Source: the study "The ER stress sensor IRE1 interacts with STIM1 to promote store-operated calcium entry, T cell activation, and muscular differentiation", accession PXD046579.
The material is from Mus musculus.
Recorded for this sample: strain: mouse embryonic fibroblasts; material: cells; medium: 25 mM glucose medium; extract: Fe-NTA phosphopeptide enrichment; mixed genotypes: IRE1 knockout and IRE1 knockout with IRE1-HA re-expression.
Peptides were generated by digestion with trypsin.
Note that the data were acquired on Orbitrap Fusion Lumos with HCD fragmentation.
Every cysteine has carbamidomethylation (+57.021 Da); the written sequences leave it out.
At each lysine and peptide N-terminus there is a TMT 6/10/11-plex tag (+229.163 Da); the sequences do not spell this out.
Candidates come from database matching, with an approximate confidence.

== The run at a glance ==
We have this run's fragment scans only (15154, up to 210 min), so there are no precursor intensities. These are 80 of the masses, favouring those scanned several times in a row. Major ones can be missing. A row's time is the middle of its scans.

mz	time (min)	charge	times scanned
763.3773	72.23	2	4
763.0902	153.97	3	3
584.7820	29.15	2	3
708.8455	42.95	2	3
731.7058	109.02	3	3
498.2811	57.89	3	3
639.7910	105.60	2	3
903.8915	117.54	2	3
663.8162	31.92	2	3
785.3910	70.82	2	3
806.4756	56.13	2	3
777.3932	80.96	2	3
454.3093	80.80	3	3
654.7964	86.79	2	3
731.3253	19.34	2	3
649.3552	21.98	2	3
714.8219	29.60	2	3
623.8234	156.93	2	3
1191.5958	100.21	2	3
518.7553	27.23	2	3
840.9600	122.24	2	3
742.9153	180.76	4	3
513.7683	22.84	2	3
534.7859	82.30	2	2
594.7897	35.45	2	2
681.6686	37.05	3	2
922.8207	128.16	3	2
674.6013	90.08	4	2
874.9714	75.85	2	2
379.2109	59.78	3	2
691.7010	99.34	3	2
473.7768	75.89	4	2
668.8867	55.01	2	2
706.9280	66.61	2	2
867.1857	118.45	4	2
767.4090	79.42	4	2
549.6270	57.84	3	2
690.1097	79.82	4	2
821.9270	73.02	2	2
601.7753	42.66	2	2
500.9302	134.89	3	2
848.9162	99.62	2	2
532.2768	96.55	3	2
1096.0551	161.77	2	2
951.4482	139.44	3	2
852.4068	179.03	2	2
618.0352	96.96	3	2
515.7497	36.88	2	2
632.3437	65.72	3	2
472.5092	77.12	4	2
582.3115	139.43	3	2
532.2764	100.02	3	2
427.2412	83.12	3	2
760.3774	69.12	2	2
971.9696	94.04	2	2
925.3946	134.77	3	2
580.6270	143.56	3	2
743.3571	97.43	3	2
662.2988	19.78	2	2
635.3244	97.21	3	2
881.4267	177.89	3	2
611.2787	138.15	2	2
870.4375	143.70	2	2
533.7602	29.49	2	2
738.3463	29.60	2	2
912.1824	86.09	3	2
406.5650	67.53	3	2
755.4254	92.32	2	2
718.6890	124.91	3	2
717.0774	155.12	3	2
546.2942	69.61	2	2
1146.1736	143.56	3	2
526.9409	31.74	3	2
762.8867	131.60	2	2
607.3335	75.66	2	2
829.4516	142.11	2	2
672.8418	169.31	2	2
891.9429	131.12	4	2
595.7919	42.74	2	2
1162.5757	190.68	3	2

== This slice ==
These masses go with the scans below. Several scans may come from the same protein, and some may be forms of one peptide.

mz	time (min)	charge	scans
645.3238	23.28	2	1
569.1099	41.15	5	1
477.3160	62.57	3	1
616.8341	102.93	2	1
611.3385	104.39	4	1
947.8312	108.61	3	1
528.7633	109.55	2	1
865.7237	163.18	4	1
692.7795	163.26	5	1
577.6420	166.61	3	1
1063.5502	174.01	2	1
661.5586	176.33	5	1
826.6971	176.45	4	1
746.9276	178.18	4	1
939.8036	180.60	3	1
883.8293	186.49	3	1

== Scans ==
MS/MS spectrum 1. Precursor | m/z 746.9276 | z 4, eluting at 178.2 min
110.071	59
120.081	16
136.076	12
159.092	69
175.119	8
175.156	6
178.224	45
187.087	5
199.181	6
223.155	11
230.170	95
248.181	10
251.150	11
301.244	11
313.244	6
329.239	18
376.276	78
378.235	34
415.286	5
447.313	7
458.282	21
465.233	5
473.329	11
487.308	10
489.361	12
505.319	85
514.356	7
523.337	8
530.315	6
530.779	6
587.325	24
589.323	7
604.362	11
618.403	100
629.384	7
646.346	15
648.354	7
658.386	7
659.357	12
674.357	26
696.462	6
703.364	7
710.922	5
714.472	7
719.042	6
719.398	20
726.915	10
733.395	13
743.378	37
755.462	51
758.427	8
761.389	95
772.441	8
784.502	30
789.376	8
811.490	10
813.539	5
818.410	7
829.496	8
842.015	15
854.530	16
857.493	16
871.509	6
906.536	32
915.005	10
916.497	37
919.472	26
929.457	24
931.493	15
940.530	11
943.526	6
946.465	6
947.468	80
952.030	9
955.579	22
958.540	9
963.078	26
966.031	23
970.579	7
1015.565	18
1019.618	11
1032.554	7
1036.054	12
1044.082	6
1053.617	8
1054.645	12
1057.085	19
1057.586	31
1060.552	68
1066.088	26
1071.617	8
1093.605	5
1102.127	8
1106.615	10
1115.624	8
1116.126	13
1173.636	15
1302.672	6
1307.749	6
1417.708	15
Assigned peaks:
110.071  imm(H)
159.092  imm(W)
223.155  HL-CO internal
230.170  cleaved tag
251.150  HL internal
301.244  a1
329.239  b1
376.276  y1
378.235  y4^2
415.286  GK internal
458.282  b2
487.308  y2-H2O
505.319  y2
514.356  GKV internal
523.337  y10^3
530.315  DGK internal
587.325  b3
618.403  y3
629.384  DGKV internal
659.357  EDGK internal
674.357  b4
733.395  a5
743.378  b5-H2O
755.462  y4
761.389  b5
784.502  y10^2
842.015  y11^2
854.530  y5
906.536  y12^2
916.497  b12^2
919.472  a6
929.457  b6-H2O
947.468  b6
955.579  y6
963.078  y13^2
966.031  b13^2
1015.565  b14^2
1019.618  y14^2
1032.554  a7
1054.645  y7
1057.085  b15-H2O^2
1057.586  b15-H2O^2 iso1
1060.552  b7
1066.088  b15^2
1106.615  b16-H2O^2
1115.624  b16^2
1116.126  b16^2 iso1
1173.636  b8
1302.672  b9
1417.708  b10
Peptide candidates: {"VEESSWLIEDGKVVTVHLEK": "99%"}
Protein: Nuclear migration protein nudC (Nudc, O35685)

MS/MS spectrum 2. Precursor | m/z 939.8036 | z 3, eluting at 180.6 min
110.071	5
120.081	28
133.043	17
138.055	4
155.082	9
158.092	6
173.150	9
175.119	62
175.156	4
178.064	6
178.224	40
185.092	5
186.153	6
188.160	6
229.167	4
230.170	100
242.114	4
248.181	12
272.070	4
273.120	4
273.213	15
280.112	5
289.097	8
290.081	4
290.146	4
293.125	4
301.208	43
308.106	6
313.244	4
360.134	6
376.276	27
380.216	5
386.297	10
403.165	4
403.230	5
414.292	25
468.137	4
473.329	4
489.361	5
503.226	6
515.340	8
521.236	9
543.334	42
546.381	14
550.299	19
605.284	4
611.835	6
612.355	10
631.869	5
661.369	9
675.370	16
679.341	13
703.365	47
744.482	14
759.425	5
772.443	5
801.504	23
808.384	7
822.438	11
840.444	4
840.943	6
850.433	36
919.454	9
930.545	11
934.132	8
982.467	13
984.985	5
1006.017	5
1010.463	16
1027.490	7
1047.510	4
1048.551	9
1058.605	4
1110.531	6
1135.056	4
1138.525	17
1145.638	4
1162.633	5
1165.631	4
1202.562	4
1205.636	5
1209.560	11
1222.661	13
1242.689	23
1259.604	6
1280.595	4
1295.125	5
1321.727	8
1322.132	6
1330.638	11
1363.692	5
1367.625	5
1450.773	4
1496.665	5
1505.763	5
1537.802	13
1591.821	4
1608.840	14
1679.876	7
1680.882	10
Assigned peaks:
120.081  imm(F)
133.043  imm(C(cam))
158.092  y1-NH3
175.119  y1
230.170  cleaved tag
272.070  EC-H2O internal
273.120  y2-NH3
273.213  a1
280.112  CF-CO internal
289.097  CQ internal
290.081  EC internal
290.146  y2
301.208  b1
308.106  CF internal
360.134  CQA internal
386.297  a2
403.165  LEC internal
403.230  y3
414.292  b2
468.137  CFC internal
515.340  a3
543.334  b3
550.299  y4
611.835  y8^2
661.369  y9^2
675.370  a4
679.341  y5
703.365  b4
808.384  y6
822.438  a5
840.444  y13^2
840.943  y13^2 iso1
850.433  b5
934.132  parent-NH3^3
982.467  a6
1010.463  b6
1110.531  a7
1138.525  b7
1165.631  y7
1202.562  y18^2
1205.636  y8-NH3
1209.560  b8
1222.661  y8
1280.595  b9
1321.727  y9
1367.625  b10
1450.773  y10
1496.665  b11
1537.802  y11
1591.821  y12-NH3
1608.840  y12
1679.876  y13
1680.882  y13 iso1
Peptide candidates: {"ALECFCQAASEVGKEEFLDR": "99%"}
Protein: Nuclear pore complex protein Nup160 (Nup160, Q9Z0W3)

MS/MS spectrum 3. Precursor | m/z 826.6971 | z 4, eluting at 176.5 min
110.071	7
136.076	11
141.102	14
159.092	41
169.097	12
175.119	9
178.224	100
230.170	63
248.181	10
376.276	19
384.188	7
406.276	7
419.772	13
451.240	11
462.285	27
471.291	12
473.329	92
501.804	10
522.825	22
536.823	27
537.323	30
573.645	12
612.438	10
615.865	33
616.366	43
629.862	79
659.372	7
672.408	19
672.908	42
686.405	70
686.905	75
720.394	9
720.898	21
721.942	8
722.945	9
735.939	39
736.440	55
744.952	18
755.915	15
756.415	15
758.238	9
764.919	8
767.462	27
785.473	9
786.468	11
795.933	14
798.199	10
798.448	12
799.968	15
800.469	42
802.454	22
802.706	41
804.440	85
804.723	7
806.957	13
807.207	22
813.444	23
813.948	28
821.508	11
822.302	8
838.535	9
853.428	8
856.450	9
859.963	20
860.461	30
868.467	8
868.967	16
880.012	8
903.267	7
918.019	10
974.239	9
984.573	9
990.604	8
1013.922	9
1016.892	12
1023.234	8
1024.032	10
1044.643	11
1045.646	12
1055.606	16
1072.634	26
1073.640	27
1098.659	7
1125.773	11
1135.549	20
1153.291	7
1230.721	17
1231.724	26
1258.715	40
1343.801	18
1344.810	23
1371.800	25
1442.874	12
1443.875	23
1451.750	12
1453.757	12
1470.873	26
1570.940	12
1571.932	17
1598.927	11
Assigned peaks:
136.076  imm(Y)
159.092  imm(W)
230.170  cleaved tag
376.276  y1
384.188  QPAS internal
419.772  b5^2
462.285  y7-H3PO4^2
473.329  y2
536.823  b7^2
537.323  b7^2 iso1
612.438  b3
629.862  b8^2
686.405  b9^2
686.905  b9^2 iso1
720.394  y13-H3PO4^2
735.939  b10^2
736.440  b10^2 iso1
755.915  y14-H3PO4^2
756.415  y14-H3PO4^2 iso1
767.462  y6-H3PO4
799.968  b11^2
804.440  y15-H3PO4^2
821.508  b5-NH3
838.535  b5
853.428  y15^2
868.467  y16-H3PO4^2
868.967  y16-H3PO4^2 iso1
984.573  b6-NH3
1044.643  a7
1045.646  a7 iso1
1055.606  b7-NH3
1072.634  b7
1073.640  b7 iso1
1230.721  a8
1258.715  b8
1343.801  a9
1344.810  a9 iso1
1371.800  b9
1442.874  a10
1470.873  b10
1570.940  a11
1571.932  a11 iso1
1598.927  b11
Peptide candidates: {"LIRPEYAWIVQPASGAVSDRPGAS[Phospho]PK": "75%", "LIRPEYAWIVQPASGAVS[Phospho]DRPGASPK": "10%", "LIRPEYAWIVQPAS[Phospho]GAVSDRPGASPK": "10%"}
Same sequence; the site is what is uncertain.
Protein: Nuclear pore complex protein Nup160 (Nup160, Q9Z0W3)

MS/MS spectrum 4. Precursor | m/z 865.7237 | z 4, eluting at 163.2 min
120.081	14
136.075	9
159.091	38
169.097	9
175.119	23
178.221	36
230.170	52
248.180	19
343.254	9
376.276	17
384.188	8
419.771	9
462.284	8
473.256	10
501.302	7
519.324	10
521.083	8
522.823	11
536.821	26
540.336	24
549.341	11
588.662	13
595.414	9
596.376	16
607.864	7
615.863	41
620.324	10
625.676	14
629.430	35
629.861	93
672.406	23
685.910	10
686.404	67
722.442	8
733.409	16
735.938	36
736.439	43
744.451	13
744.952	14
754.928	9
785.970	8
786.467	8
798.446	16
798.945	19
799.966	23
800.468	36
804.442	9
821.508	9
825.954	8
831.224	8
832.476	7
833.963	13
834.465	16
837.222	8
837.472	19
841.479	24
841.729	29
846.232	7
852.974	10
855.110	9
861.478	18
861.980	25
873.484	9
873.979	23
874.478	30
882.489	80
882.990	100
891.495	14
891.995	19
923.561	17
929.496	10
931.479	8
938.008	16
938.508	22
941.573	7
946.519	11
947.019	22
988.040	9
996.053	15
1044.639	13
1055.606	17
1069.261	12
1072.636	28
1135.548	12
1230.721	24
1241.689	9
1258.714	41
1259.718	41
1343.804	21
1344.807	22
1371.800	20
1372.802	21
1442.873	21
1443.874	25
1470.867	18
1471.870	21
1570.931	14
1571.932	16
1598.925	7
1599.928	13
Assigned peaks:
136.075  imm(Y)
159.091  imm(W)
175.119  y1
230.170  cleaved tag
343.254  b1
384.188  QPAS internal
419.771  b5^2
462.284  y7-H3PO4^2
501.302  b6^2
536.821  b7^2
540.336  y8-H3PO4^2
595.414  b3-NH3
629.430  y3
629.861  b8^2
686.404  b9^2
735.938  b10^2
736.439  b10^2 iso1
754.928  y13-H3PO4^2
798.446  y14-H3PO4^2
798.945  y14-H3PO4^2 iso1
799.966  b11^2
800.468  b11^2 iso1
821.508  b5-NH3
833.963  y15-H3PO4^2
834.465  y15-H3PO4^2 iso1
882.489  y16-H3PO4^2
882.990  y16-H3PO4^2 iso1
923.561  y7-H3PO4
931.479  y16^2
946.519  y17-H3PO4^2
947.019  y17-H3PO4^2 iso1
996.053  y18-H3PO4^2
1044.639  a7
1055.606  b7-NH3
1072.636  b7
1230.721  a8
1241.689  b8-NH3
1258.714  b8
1259.718  b8 iso1
1343.804  a9
1344.807  a9 iso1
1371.800  b9
1372.802  b9 iso1
1442.873  a10
1443.874  a10 iso1
1470.867  b10
1471.870  b10 iso1
1570.931  a11
1571.932  a11 iso1
1598.925  b11
1599.928  b11 iso1
Peptide candidates: {"LIRPEYAWIVQPASGAVSDRPGAS[Phospho]PKR": "90%", "LIRPEYAWIVQPASGAVS[Phospho]DRPGASPKR": "5%"}
Same sequence; the site is what is uncertain.
Protein: Nuclear pore complex protein Nup160 (Nup160, Q9Z0W3)

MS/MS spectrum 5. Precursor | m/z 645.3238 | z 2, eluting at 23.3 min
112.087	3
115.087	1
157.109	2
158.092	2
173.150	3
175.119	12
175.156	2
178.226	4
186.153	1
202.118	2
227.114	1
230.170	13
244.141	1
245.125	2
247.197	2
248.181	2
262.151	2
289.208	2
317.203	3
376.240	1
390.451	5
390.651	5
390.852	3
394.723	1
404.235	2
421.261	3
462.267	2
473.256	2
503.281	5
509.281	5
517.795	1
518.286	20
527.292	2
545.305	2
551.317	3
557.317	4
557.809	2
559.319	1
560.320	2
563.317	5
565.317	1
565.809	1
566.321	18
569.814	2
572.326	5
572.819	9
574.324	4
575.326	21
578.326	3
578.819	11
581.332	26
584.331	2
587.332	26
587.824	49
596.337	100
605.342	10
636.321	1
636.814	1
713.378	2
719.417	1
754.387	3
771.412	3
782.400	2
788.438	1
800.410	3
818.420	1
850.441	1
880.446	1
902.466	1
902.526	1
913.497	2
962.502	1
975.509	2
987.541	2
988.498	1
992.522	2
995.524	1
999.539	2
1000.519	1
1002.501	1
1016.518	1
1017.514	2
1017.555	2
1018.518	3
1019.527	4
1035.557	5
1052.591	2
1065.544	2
Assigned peaks:
112.087  imm(R-NH3)
157.109  y1-H2O
158.092  y1-NH3
175.119  y1
230.170  cleaved tag
244.141  y2-H2O
245.125  y2-NH3
262.151  y2
289.208  a1
317.203  b1
376.240  a2
394.723  y7-H3PO4^2
404.235  b2
462.267  y4
473.256  b3-H3PO4
509.281  b8-H3PO4^2
545.305  y5-H2O
563.317  y5
596.337  parent-H3PO4^2
636.321  parent-H2O^2
636.814  parent-NH3^2
719.417  y6
788.438  y7-H3PO4
1017.555  b8-H3PO4
Peptide candidates: {"SSS[Phospho]RTSISR": "98%"}
Protein: E3 ubiquitin-protein ligase ZFP91 (Zfp91, Q62511)

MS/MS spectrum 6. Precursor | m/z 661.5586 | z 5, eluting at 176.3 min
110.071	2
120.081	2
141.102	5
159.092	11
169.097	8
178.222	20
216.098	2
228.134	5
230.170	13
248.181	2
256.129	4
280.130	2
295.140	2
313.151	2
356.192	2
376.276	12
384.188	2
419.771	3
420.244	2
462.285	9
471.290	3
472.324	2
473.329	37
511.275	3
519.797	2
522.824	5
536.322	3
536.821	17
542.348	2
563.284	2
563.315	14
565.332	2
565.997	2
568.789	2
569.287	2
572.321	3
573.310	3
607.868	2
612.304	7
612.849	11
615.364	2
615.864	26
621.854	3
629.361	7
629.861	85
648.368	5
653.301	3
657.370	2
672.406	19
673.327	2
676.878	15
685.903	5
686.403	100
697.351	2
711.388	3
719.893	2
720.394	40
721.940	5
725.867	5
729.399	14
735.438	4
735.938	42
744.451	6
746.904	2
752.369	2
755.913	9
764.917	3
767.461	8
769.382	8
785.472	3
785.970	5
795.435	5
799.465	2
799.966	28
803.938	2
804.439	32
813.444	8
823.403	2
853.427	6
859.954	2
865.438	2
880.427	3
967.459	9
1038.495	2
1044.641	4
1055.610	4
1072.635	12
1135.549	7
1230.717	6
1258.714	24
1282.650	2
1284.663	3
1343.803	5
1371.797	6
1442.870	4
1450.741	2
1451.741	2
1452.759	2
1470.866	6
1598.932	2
Against scan 4, the neutral mass is about 156.11 Da lighter. The peaks in common include scan 4's b8, b8^2, b9, b9^2, b10, b10^2, b11 and b11^2. Shifted by that mass, divided by the ion's charge: scan 4's y3 to 473.329 (y2 here), y16^2 to 853.427 (y15^2 here).
Assigned peaks:
141.102  PA-CO internal
159.092  imm(W)
169.097  PA internal
216.098  ASG internal
228.134  VQ internal
230.170  cleaved tag
256.129  PAS internal
313.151  PASG internal
376.276  y1
384.188  QPAS internal
419.771  b5^2
462.285  y7-H3PO4^2
473.329  y2
511.275  y7^2
519.797  y8-H3PO4^2
536.821  b7^2
542.348  y3-H3PO4
563.315  y9-H3PO4^2
568.789  y8^2
569.287  y15^3
612.304  y9^2
612.849  y10-H3PO4^2
629.861  b8^2
648.368  y11-H3PO4^2
676.878  y12-H3PO4^2
686.403  b9^2
697.351  y11^2
720.394  y13-H3PO4^2
725.867  y12^2
735.938  b10^2
755.913  y14-H3PO4^2
767.461  y6-H3PO4
769.382  y13^2
799.966  b11^2
804.439  y15-H3PO4^2
853.427  y15^2
865.438  y6
1044.641  a7
1055.610  b7-NH3
1072.635  b7
1230.717  a8
1258.714  b8
1343.803  a9
1371.797  b9
1442.870  a10
1470.866  b10
1598.932  b11
Peptide candidates: {"LIRPEYAWIVQPASGAVSDRPGAS[Phospho]PK": "99%"}
Protein: Nuclear pore complex protein Nup160 (Nup160, Q9Z0W3)

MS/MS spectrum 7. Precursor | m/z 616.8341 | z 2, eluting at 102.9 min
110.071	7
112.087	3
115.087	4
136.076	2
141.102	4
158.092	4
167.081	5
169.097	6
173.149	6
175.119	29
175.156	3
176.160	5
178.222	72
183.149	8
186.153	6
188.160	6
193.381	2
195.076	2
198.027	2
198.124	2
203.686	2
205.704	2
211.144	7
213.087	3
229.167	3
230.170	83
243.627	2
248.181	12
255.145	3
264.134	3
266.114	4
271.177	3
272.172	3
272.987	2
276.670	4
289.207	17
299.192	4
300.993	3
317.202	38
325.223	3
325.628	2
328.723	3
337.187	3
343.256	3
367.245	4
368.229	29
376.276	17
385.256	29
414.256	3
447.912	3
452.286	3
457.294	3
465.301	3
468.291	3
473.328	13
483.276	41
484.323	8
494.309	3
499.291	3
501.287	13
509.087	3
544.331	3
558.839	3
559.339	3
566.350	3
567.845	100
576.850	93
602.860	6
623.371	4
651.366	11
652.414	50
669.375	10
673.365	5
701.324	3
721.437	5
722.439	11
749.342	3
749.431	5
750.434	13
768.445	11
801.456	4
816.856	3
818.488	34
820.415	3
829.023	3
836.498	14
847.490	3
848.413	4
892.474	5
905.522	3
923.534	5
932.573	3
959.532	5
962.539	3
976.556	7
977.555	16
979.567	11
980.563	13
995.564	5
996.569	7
Assigned peaks:
112.087  imm(R-NH3)
158.092  y1-NH3
175.119  y1
230.170  cleaved tag
271.177  y2-NH3
289.207  a1
317.202  b1
367.245  y3-H2O
368.229  y3-NH3
385.256  y3
414.256  b2
483.276  b3-H3PO4
484.323  y4
567.845  parent-H3PO4^2
651.366  b5-H3PO4
652.414  y6
721.437  y7-H3PO4
749.342  b5
750.434  b6-H3PO4
818.488  y8-H3PO4
820.415  a6
847.490  b7-H3PO4
848.413  b6
Peptide candidates: {"SPS[Phospho]PAVPLR": "99%"}
Protein: Nuclear factor related to kappa-B-binding protein (Nfrkb, Q6PIJ4)

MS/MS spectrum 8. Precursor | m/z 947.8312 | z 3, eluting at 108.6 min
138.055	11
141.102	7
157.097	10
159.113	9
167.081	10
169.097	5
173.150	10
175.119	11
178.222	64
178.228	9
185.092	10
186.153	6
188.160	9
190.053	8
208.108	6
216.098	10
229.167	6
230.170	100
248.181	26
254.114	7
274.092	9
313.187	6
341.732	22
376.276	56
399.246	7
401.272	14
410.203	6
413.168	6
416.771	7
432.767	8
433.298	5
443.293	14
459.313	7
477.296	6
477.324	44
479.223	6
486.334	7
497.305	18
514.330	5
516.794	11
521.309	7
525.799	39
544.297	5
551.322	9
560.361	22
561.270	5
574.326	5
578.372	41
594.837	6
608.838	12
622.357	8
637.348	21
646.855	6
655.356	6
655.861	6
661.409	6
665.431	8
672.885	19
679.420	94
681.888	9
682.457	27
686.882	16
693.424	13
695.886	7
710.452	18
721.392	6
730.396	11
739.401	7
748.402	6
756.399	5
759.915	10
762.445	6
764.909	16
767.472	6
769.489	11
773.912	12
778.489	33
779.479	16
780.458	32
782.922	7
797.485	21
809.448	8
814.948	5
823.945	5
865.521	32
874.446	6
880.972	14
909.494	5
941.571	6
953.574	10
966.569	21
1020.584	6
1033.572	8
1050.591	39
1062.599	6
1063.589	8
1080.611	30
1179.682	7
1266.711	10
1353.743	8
Assigned peaks:
141.102  AP-CO internal
157.097  GV internal
167.081  SP-H2O internal
169.097  AP internal
185.092  SP internal
216.098  NT internal
230.170  cleaved tag
376.276  y1
399.246  b6^2
443.293  b2
459.313  y2-H2O
477.324  y2
486.334  a3
497.305  b3-NH3
514.330  b3
525.799  b9-H3PO4^2
560.361  y3-H2O
574.326  b10-H3PO4^2
578.372  y3
661.409  y4-H2O
679.420  y4
682.457  a5
693.424  b5-NH3
695.886  b13-H3PO4^2
710.452  b5
739.401  b14-H3PO4^2
769.489  a6
778.489  y5
779.479  b6-H2O
780.458  b6-NH3
782.922  b15-H3PO4^2
797.485  b6
865.521  y6
966.569  y7
1050.591  b9-H3PO4
1062.599  y8-H2O
1063.589  y8-NH3
1080.611  y8
1179.682  y9
1266.711  y10
1353.743  y11
Peptide candidates: {"GRAPVSPSS[Phospho]PSGVSSVNTSVTTTK": "85%", "GRAPVSPS[Phospho]SPSGVSSVNTSVTTTK": "15%"}
Same sequence; the site is what is uncertain.
Protein: Golgin subfamily A member 5 (Golga5, Q9QYE6)

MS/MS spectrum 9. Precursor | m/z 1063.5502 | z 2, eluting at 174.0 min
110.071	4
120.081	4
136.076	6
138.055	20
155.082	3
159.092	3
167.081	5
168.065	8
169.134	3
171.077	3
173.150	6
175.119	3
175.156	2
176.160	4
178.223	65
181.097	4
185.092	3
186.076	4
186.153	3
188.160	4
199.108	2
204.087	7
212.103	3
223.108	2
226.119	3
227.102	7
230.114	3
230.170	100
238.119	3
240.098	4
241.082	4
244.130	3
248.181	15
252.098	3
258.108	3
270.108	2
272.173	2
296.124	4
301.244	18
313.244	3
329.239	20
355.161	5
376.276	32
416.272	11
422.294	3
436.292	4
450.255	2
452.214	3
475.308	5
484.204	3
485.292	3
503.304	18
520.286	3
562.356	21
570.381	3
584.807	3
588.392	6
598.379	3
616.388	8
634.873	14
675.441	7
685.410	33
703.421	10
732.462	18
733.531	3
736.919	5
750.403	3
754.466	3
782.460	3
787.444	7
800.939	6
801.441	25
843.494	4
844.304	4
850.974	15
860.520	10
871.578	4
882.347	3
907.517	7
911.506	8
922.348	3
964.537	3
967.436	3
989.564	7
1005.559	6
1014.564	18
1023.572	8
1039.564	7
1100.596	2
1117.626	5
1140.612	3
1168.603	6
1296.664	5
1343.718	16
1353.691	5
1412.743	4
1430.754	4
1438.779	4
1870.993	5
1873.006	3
Assigned peaks:
159.092  imm(W)
230.170  cleaved tag
301.244  a1
329.239  b1
355.161  PEQ internal
376.276  y1
416.272  b2
475.308  a3
484.204  PEQE internal
485.292  b3-H2O
503.304  b3
562.356  y2
588.392  a4
598.379  b4-H2O
616.388  b4
675.441  y3
685.410  b5-H3PO4
732.462  y4
782.460  b6-H3PO4
843.494  y5-NH3
860.520  y5
911.506  b7-H3PO4
989.564  y6
1014.564  parent-H3PO4^2
1039.564  b8-H3PO4
1100.596  y7-NH3
1117.626  y7
1168.603  b9-H3PO4
1296.664  b10-H3PO4
1343.718  y9
1353.691  b11-H3PO4
1412.743  y10-H3PO4
Peptide candidates: {"VSSLS[Phospho]PEQEQGLWK": "99%"}
Protein: Protein FAM76B (Fam76b, Q80XP8)

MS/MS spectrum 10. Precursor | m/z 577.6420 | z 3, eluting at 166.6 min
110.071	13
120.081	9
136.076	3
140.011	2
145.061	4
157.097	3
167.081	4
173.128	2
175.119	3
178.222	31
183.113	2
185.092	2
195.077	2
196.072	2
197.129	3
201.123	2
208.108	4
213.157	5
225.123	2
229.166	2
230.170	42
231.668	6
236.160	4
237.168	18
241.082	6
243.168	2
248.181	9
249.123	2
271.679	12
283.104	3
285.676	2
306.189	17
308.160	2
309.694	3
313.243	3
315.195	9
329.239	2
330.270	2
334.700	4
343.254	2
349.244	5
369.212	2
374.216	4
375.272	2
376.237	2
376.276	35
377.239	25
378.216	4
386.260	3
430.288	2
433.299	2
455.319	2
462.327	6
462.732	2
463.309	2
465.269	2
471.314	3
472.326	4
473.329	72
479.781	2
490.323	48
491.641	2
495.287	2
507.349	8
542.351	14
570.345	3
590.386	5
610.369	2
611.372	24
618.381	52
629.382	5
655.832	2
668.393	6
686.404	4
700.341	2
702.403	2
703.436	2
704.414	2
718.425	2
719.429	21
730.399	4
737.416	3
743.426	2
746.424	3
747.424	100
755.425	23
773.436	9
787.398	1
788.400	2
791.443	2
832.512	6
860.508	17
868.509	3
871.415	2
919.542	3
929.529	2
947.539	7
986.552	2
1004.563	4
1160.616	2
Assigned peaks:
120.081  imm(F)
145.061  SG internal
173.128  LS-CO internal
183.113  LS-H2O internal
201.123  LS internal
230.170  cleaved tag
237.168  y2^2
271.679  y3-H3PO4^2
315.195  y4-H3PO4^2
349.244  a1
376.276  y1
377.239  b1
455.319  y2-H2O
462.327  a2
473.329  y2
490.323  b2
542.351  y3-H3PO4
590.386  a3
618.381  b3
629.382  y4-H3PO4
686.404  y5-H3PO4
719.429  a4
730.399  b4-NH3
747.424  b4
773.436  y6-H3PO4
832.512  a5
860.508  b5
871.415  y6
919.542  a6
929.529  b6-H2O
947.539  b6
986.552  b7-H2O
1004.563  b7
1160.616  b9-H3PO4
Peptide candidates: {"FIQELSGSS[Phospho]PK": "99%"}
Protein: Activator protein 4 (Tfap4, Q9JIZ5)

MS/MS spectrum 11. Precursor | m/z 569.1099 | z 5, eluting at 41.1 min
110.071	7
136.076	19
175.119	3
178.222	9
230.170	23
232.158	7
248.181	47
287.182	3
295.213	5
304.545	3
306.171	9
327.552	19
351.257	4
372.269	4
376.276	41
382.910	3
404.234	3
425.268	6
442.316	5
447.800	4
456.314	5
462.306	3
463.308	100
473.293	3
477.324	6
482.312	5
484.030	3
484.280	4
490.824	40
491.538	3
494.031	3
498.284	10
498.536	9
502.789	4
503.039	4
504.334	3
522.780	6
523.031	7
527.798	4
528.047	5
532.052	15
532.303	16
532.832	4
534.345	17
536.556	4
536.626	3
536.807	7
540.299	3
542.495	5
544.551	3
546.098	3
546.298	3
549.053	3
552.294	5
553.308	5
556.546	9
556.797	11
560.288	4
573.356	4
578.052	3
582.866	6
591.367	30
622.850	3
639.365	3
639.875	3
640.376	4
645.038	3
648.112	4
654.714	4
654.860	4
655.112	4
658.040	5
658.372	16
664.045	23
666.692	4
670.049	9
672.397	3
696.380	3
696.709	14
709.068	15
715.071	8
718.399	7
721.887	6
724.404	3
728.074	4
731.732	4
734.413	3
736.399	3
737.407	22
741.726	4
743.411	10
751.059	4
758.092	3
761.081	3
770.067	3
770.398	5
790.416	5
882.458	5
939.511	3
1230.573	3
Assigned peaks: none made
Peptide candidates: unassigned

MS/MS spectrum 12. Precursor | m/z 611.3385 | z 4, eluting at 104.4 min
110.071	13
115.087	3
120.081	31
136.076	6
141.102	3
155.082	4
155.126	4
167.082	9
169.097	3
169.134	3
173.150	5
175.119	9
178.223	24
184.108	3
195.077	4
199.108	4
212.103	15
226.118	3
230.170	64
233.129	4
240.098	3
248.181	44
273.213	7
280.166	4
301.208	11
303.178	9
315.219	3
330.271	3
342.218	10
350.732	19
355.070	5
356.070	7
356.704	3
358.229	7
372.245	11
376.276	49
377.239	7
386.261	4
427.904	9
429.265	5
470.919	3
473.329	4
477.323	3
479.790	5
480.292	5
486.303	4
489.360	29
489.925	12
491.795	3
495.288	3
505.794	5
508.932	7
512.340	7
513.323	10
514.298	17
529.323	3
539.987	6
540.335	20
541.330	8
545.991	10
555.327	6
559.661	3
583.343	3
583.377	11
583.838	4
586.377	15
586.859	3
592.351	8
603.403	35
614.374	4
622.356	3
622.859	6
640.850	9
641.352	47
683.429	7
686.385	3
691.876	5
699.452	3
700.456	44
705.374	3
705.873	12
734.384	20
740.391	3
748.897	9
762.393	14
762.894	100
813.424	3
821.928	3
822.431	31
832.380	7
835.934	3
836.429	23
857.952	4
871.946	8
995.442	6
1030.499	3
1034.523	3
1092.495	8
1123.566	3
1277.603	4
Assigned peaks:
230.170  cleaved tag
342.218  y4-NH3^2
350.732  y4^2
376.276  y1
489.360  y2
586.377  y3-NH3
603.403  y3
683.429  y4-NH3
700.456  y4
836.429  b10^2
871.946  b11^2
Peptide candidates: {"LDDM[Oxidation]S[Phospho]SIVQKAPNLK": "50%", "LDDM[Oxidation]SS[Phospho]IVQKAPNLK": "40%"}
Same sequence; the site is what is uncertain.
Protein: Nuclear RNA export factor 1 (Nxf1, Q99JX7)

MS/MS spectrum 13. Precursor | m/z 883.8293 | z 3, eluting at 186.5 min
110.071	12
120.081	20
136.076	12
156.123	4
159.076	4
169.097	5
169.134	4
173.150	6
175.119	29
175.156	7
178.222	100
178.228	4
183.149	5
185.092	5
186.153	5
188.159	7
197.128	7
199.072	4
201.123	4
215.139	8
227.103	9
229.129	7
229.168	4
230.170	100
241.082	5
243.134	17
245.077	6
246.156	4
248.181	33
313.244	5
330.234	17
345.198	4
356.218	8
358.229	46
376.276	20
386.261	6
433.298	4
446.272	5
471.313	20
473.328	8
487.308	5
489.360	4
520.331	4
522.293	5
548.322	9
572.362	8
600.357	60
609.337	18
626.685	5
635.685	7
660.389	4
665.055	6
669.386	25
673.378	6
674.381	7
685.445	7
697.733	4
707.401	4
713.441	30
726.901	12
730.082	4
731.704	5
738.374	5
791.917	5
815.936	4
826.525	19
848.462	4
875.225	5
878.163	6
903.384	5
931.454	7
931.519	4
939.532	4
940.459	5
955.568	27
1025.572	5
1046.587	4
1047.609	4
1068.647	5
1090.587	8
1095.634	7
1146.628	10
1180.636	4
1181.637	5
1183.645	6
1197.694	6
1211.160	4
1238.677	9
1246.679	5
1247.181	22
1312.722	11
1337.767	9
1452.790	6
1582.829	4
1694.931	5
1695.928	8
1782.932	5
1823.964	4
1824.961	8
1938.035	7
Assigned peaks:
136.076  imm(Y)
175.119  y1
229.129  y2-NH3
230.170  cleaved tag
246.156  y2
330.234  a1
356.218  IEI internal
358.229  b1
446.272  y4
471.313  b2
548.322  y7^2
572.362  a3
600.357  b3
609.337  y5
669.386  y9^2
685.445  a4
713.441  b4
726.901  y10^2
738.374  y6
826.525  b5
878.163  parent-NH3^3
955.568  b6
1025.572  y15^2
1068.647  b7
1095.634  y7
1146.628  y17^2
1197.694  b8
1312.722  b9
1337.767  y9
1452.790  y10
1694.931  y12
1695.928  y12 iso1
1823.964  y13
1824.961  y13 iso1
Peptide candidates: {"QIEILELEDLEKEYSLAR": "99%"}
Protein: Nuclear pore complex protein Nup160 (Nup160, Q9Z0W3)

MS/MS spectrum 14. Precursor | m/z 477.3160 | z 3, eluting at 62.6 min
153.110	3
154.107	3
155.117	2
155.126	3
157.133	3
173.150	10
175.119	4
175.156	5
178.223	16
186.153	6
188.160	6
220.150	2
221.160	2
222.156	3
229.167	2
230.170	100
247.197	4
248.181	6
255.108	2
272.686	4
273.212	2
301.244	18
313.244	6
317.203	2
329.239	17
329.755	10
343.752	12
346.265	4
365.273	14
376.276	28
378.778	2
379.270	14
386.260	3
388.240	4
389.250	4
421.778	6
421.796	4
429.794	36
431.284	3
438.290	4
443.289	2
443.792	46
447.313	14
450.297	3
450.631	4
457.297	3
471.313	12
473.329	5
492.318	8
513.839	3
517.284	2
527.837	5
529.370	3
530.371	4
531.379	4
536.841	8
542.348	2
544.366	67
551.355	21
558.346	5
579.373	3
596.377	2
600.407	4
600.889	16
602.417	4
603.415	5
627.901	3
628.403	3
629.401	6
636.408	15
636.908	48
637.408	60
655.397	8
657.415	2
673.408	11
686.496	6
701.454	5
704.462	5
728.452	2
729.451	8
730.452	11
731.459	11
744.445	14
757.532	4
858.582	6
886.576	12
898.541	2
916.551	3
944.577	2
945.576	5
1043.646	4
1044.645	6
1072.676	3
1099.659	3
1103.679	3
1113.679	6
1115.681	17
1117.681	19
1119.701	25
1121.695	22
Assigned peaks:
230.170  cleaved tag
272.686  y3^2
301.244  a1
329.239  b1
343.752  b2^2
376.276  y1
379.270  b3^2
443.792  b4^2
447.313  y2
471.313  parent-H2O^3
492.318  b5^2
527.837  b6^2
542.348  y6-H2O^2
544.366  y3
551.355  y6^2
558.346  KAE internal
655.397  y4-H2O
673.408  y4
686.496  b2
744.445  y5
757.532  b3
858.582  a4
886.576  b4
Peptide candidates: {"VKAEPAK": "99%"}
Protein: Phosphoglycerate kinase 1 (Pgk1, P09411)

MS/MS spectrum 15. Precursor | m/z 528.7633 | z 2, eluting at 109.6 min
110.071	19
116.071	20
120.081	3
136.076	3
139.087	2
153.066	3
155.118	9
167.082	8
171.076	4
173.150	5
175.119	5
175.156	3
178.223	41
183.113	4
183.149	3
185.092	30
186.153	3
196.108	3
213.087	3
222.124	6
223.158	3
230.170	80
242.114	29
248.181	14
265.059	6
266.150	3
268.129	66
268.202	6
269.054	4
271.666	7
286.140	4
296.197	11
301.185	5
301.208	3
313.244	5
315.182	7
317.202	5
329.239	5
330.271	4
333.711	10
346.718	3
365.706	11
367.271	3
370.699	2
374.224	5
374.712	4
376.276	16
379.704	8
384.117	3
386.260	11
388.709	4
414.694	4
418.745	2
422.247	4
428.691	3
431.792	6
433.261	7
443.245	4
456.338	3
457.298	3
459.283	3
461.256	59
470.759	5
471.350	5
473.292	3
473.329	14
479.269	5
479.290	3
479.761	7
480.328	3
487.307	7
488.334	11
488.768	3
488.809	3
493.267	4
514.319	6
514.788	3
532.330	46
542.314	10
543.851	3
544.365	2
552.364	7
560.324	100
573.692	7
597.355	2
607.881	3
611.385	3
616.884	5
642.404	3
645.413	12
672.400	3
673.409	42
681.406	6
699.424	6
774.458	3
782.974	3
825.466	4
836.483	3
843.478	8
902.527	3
Assigned peaks:
116.071  y1
185.092  y2-H3PO4
230.170  cleaved tag
265.059  y2-H2O
286.140  y3-H3PO4
317.202  b1
374.224  b2
384.117  y3
433.261  a3
443.245  b3-H2O
461.256  b3
532.330  a4
542.314  b4-H2O
560.324  b4
645.413  a5
673.409  b5
774.458  b6
843.478  b7-H3PO4
Peptide candidates: {"SGSVLTS[Phospho]P": "99%"}
Protein: Protein FAM76B (Fam76b, Q80XP8)

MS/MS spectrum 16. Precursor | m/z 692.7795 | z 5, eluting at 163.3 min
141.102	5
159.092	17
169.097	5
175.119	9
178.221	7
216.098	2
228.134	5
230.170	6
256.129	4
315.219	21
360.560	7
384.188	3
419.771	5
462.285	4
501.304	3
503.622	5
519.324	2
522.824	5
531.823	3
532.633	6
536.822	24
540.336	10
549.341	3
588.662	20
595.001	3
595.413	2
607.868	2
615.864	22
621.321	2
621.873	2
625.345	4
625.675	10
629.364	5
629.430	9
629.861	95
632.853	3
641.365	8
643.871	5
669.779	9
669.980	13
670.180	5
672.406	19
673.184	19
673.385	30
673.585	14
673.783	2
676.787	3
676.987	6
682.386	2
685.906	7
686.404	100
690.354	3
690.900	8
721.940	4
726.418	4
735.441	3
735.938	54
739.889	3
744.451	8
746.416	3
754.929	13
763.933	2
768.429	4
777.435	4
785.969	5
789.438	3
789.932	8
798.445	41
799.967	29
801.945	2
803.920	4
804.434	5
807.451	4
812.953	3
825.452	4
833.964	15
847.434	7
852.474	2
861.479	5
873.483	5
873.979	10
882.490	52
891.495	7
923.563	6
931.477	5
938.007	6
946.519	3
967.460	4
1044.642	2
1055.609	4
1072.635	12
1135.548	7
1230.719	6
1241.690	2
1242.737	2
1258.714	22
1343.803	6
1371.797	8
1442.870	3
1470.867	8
The same neutral mass as scan 4, in a different charge state and at about the same time. Recurring here: scan 4's b9, b9^2, b10, b10^2, b11^2, y1, y3 and y16^2.
Assigned peaks:
141.102  PA-CO internal
159.092  imm(W)
169.097  PA internal
175.119  y1
216.098  ASG internal
228.134  VQ internal
230.170  cleaved tag
256.129  PAS internal
315.219  y3^2
384.188  QPAS internal
419.771  b5^2
462.285  y7-H3PO4^2
501.304  b6^2
536.822  b7^2
540.336  y8-H3PO4^2
595.413  b3-NH3
621.321  y16^3
629.430  y3
629.861  b8^2
641.365  y10-H3PO4^2
673.184  parent-H3PO4^5
673.385  parent-H3PO4^5 iso1
673.585  parent-H3PO4^5 iso2
673.783  parent-H3PO4^5 iso3
686.404  b9^2
690.354  y10^2
690.900  y11-H3PO4^2
726.418  y12-H3PO4^2
735.938  b10^2
739.889  y11^2
754.929  y13-H3PO4^2
798.445  y14-H3PO4^2
799.967  b11^2
803.920  y13^2
833.964  y15-H3PO4^2
847.434  y14^2
882.490  y16-H3PO4^2
923.563  y7-H3PO4
931.477  y16^2
946.519  y17-H3PO4^2
1044.642  a7
1055.609  b7-NH3
1072.635  b7
1230.719  a8
1241.690  b8-NH3
1258.714  b8
1343.803  a9
1371.797  b9
1442.870  a10
1470.867  b10
Peptide candidates: {"LIRPEYAWIVQPASGAVSDRPGAS[Phospho]PKR": "99%"}
Protein: Nuclear pore complex protein Nup160 (Nup160, Q9Z0W3)

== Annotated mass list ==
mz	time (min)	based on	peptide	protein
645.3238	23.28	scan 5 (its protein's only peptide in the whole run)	SSS[Phospho]RTSISR	Zfp91 (rests on one peptide)
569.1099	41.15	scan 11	unassigned	-
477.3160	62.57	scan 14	VKAEPAK	Pgk1
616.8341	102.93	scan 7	SPS[Phospho]PAVPLR	Nfrkb
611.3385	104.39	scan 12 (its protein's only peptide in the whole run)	LDDM[Oxidation]S[Phospho]SIVQKAPNLK (site uncertain)	Nxf1 (rests on one peptide)
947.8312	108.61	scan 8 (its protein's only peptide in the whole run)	GRAPVSPSS[Phospho]PSGVSSVNTSVTTTK (site uncertain)	Golga5 (rests on one peptide)
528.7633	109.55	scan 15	SGSVLTS[Phospho]P	Fam76b
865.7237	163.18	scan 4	LIRPEYAWIVQPASGAVSDRPGAS[Phospho]PKR (site uncertain)	Nup160
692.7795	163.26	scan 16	LIRPEYAWIVQPASGAVSDRPGAS[Phospho]PKR	Nup160
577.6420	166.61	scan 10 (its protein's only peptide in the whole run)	FIQELSGSS[Phospho]PK	Tfap4 (rests on one peptide)
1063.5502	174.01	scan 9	VSSLS[Phospho]PEQEQGLWK	Fam76b
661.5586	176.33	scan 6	LIRPEYAWIVQPASGAVSDRPGAS[Phospho]PK	Nup160
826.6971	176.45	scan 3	LIRPEYAWIVQPASGAVSDRPGAS[Phospho]PK (site uncertain)	Nup160
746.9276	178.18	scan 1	VEESSWLIEDGKVVTVHLEK	Nudc
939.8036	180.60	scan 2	ALECFCQAASEVGKEEFLDR	Nup160
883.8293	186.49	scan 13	QIEILELEDLEKEYSLAR	Nup160

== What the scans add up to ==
- Scans 2, 3, 4, 6, 13 and 16: 4 peptides of Nuclear pore complex protein Nup160 (Nup160, Q9Z0W3). These scans cover residues 892-911, 1100-1126 and 1140-1157 of its 1402 residues.
- Scans 9 and 15: 2 peptides of Protein FAM76B (Fam76b, Q80XP8). These scans cover residues 189-202 and 332-339 of its 339 residues.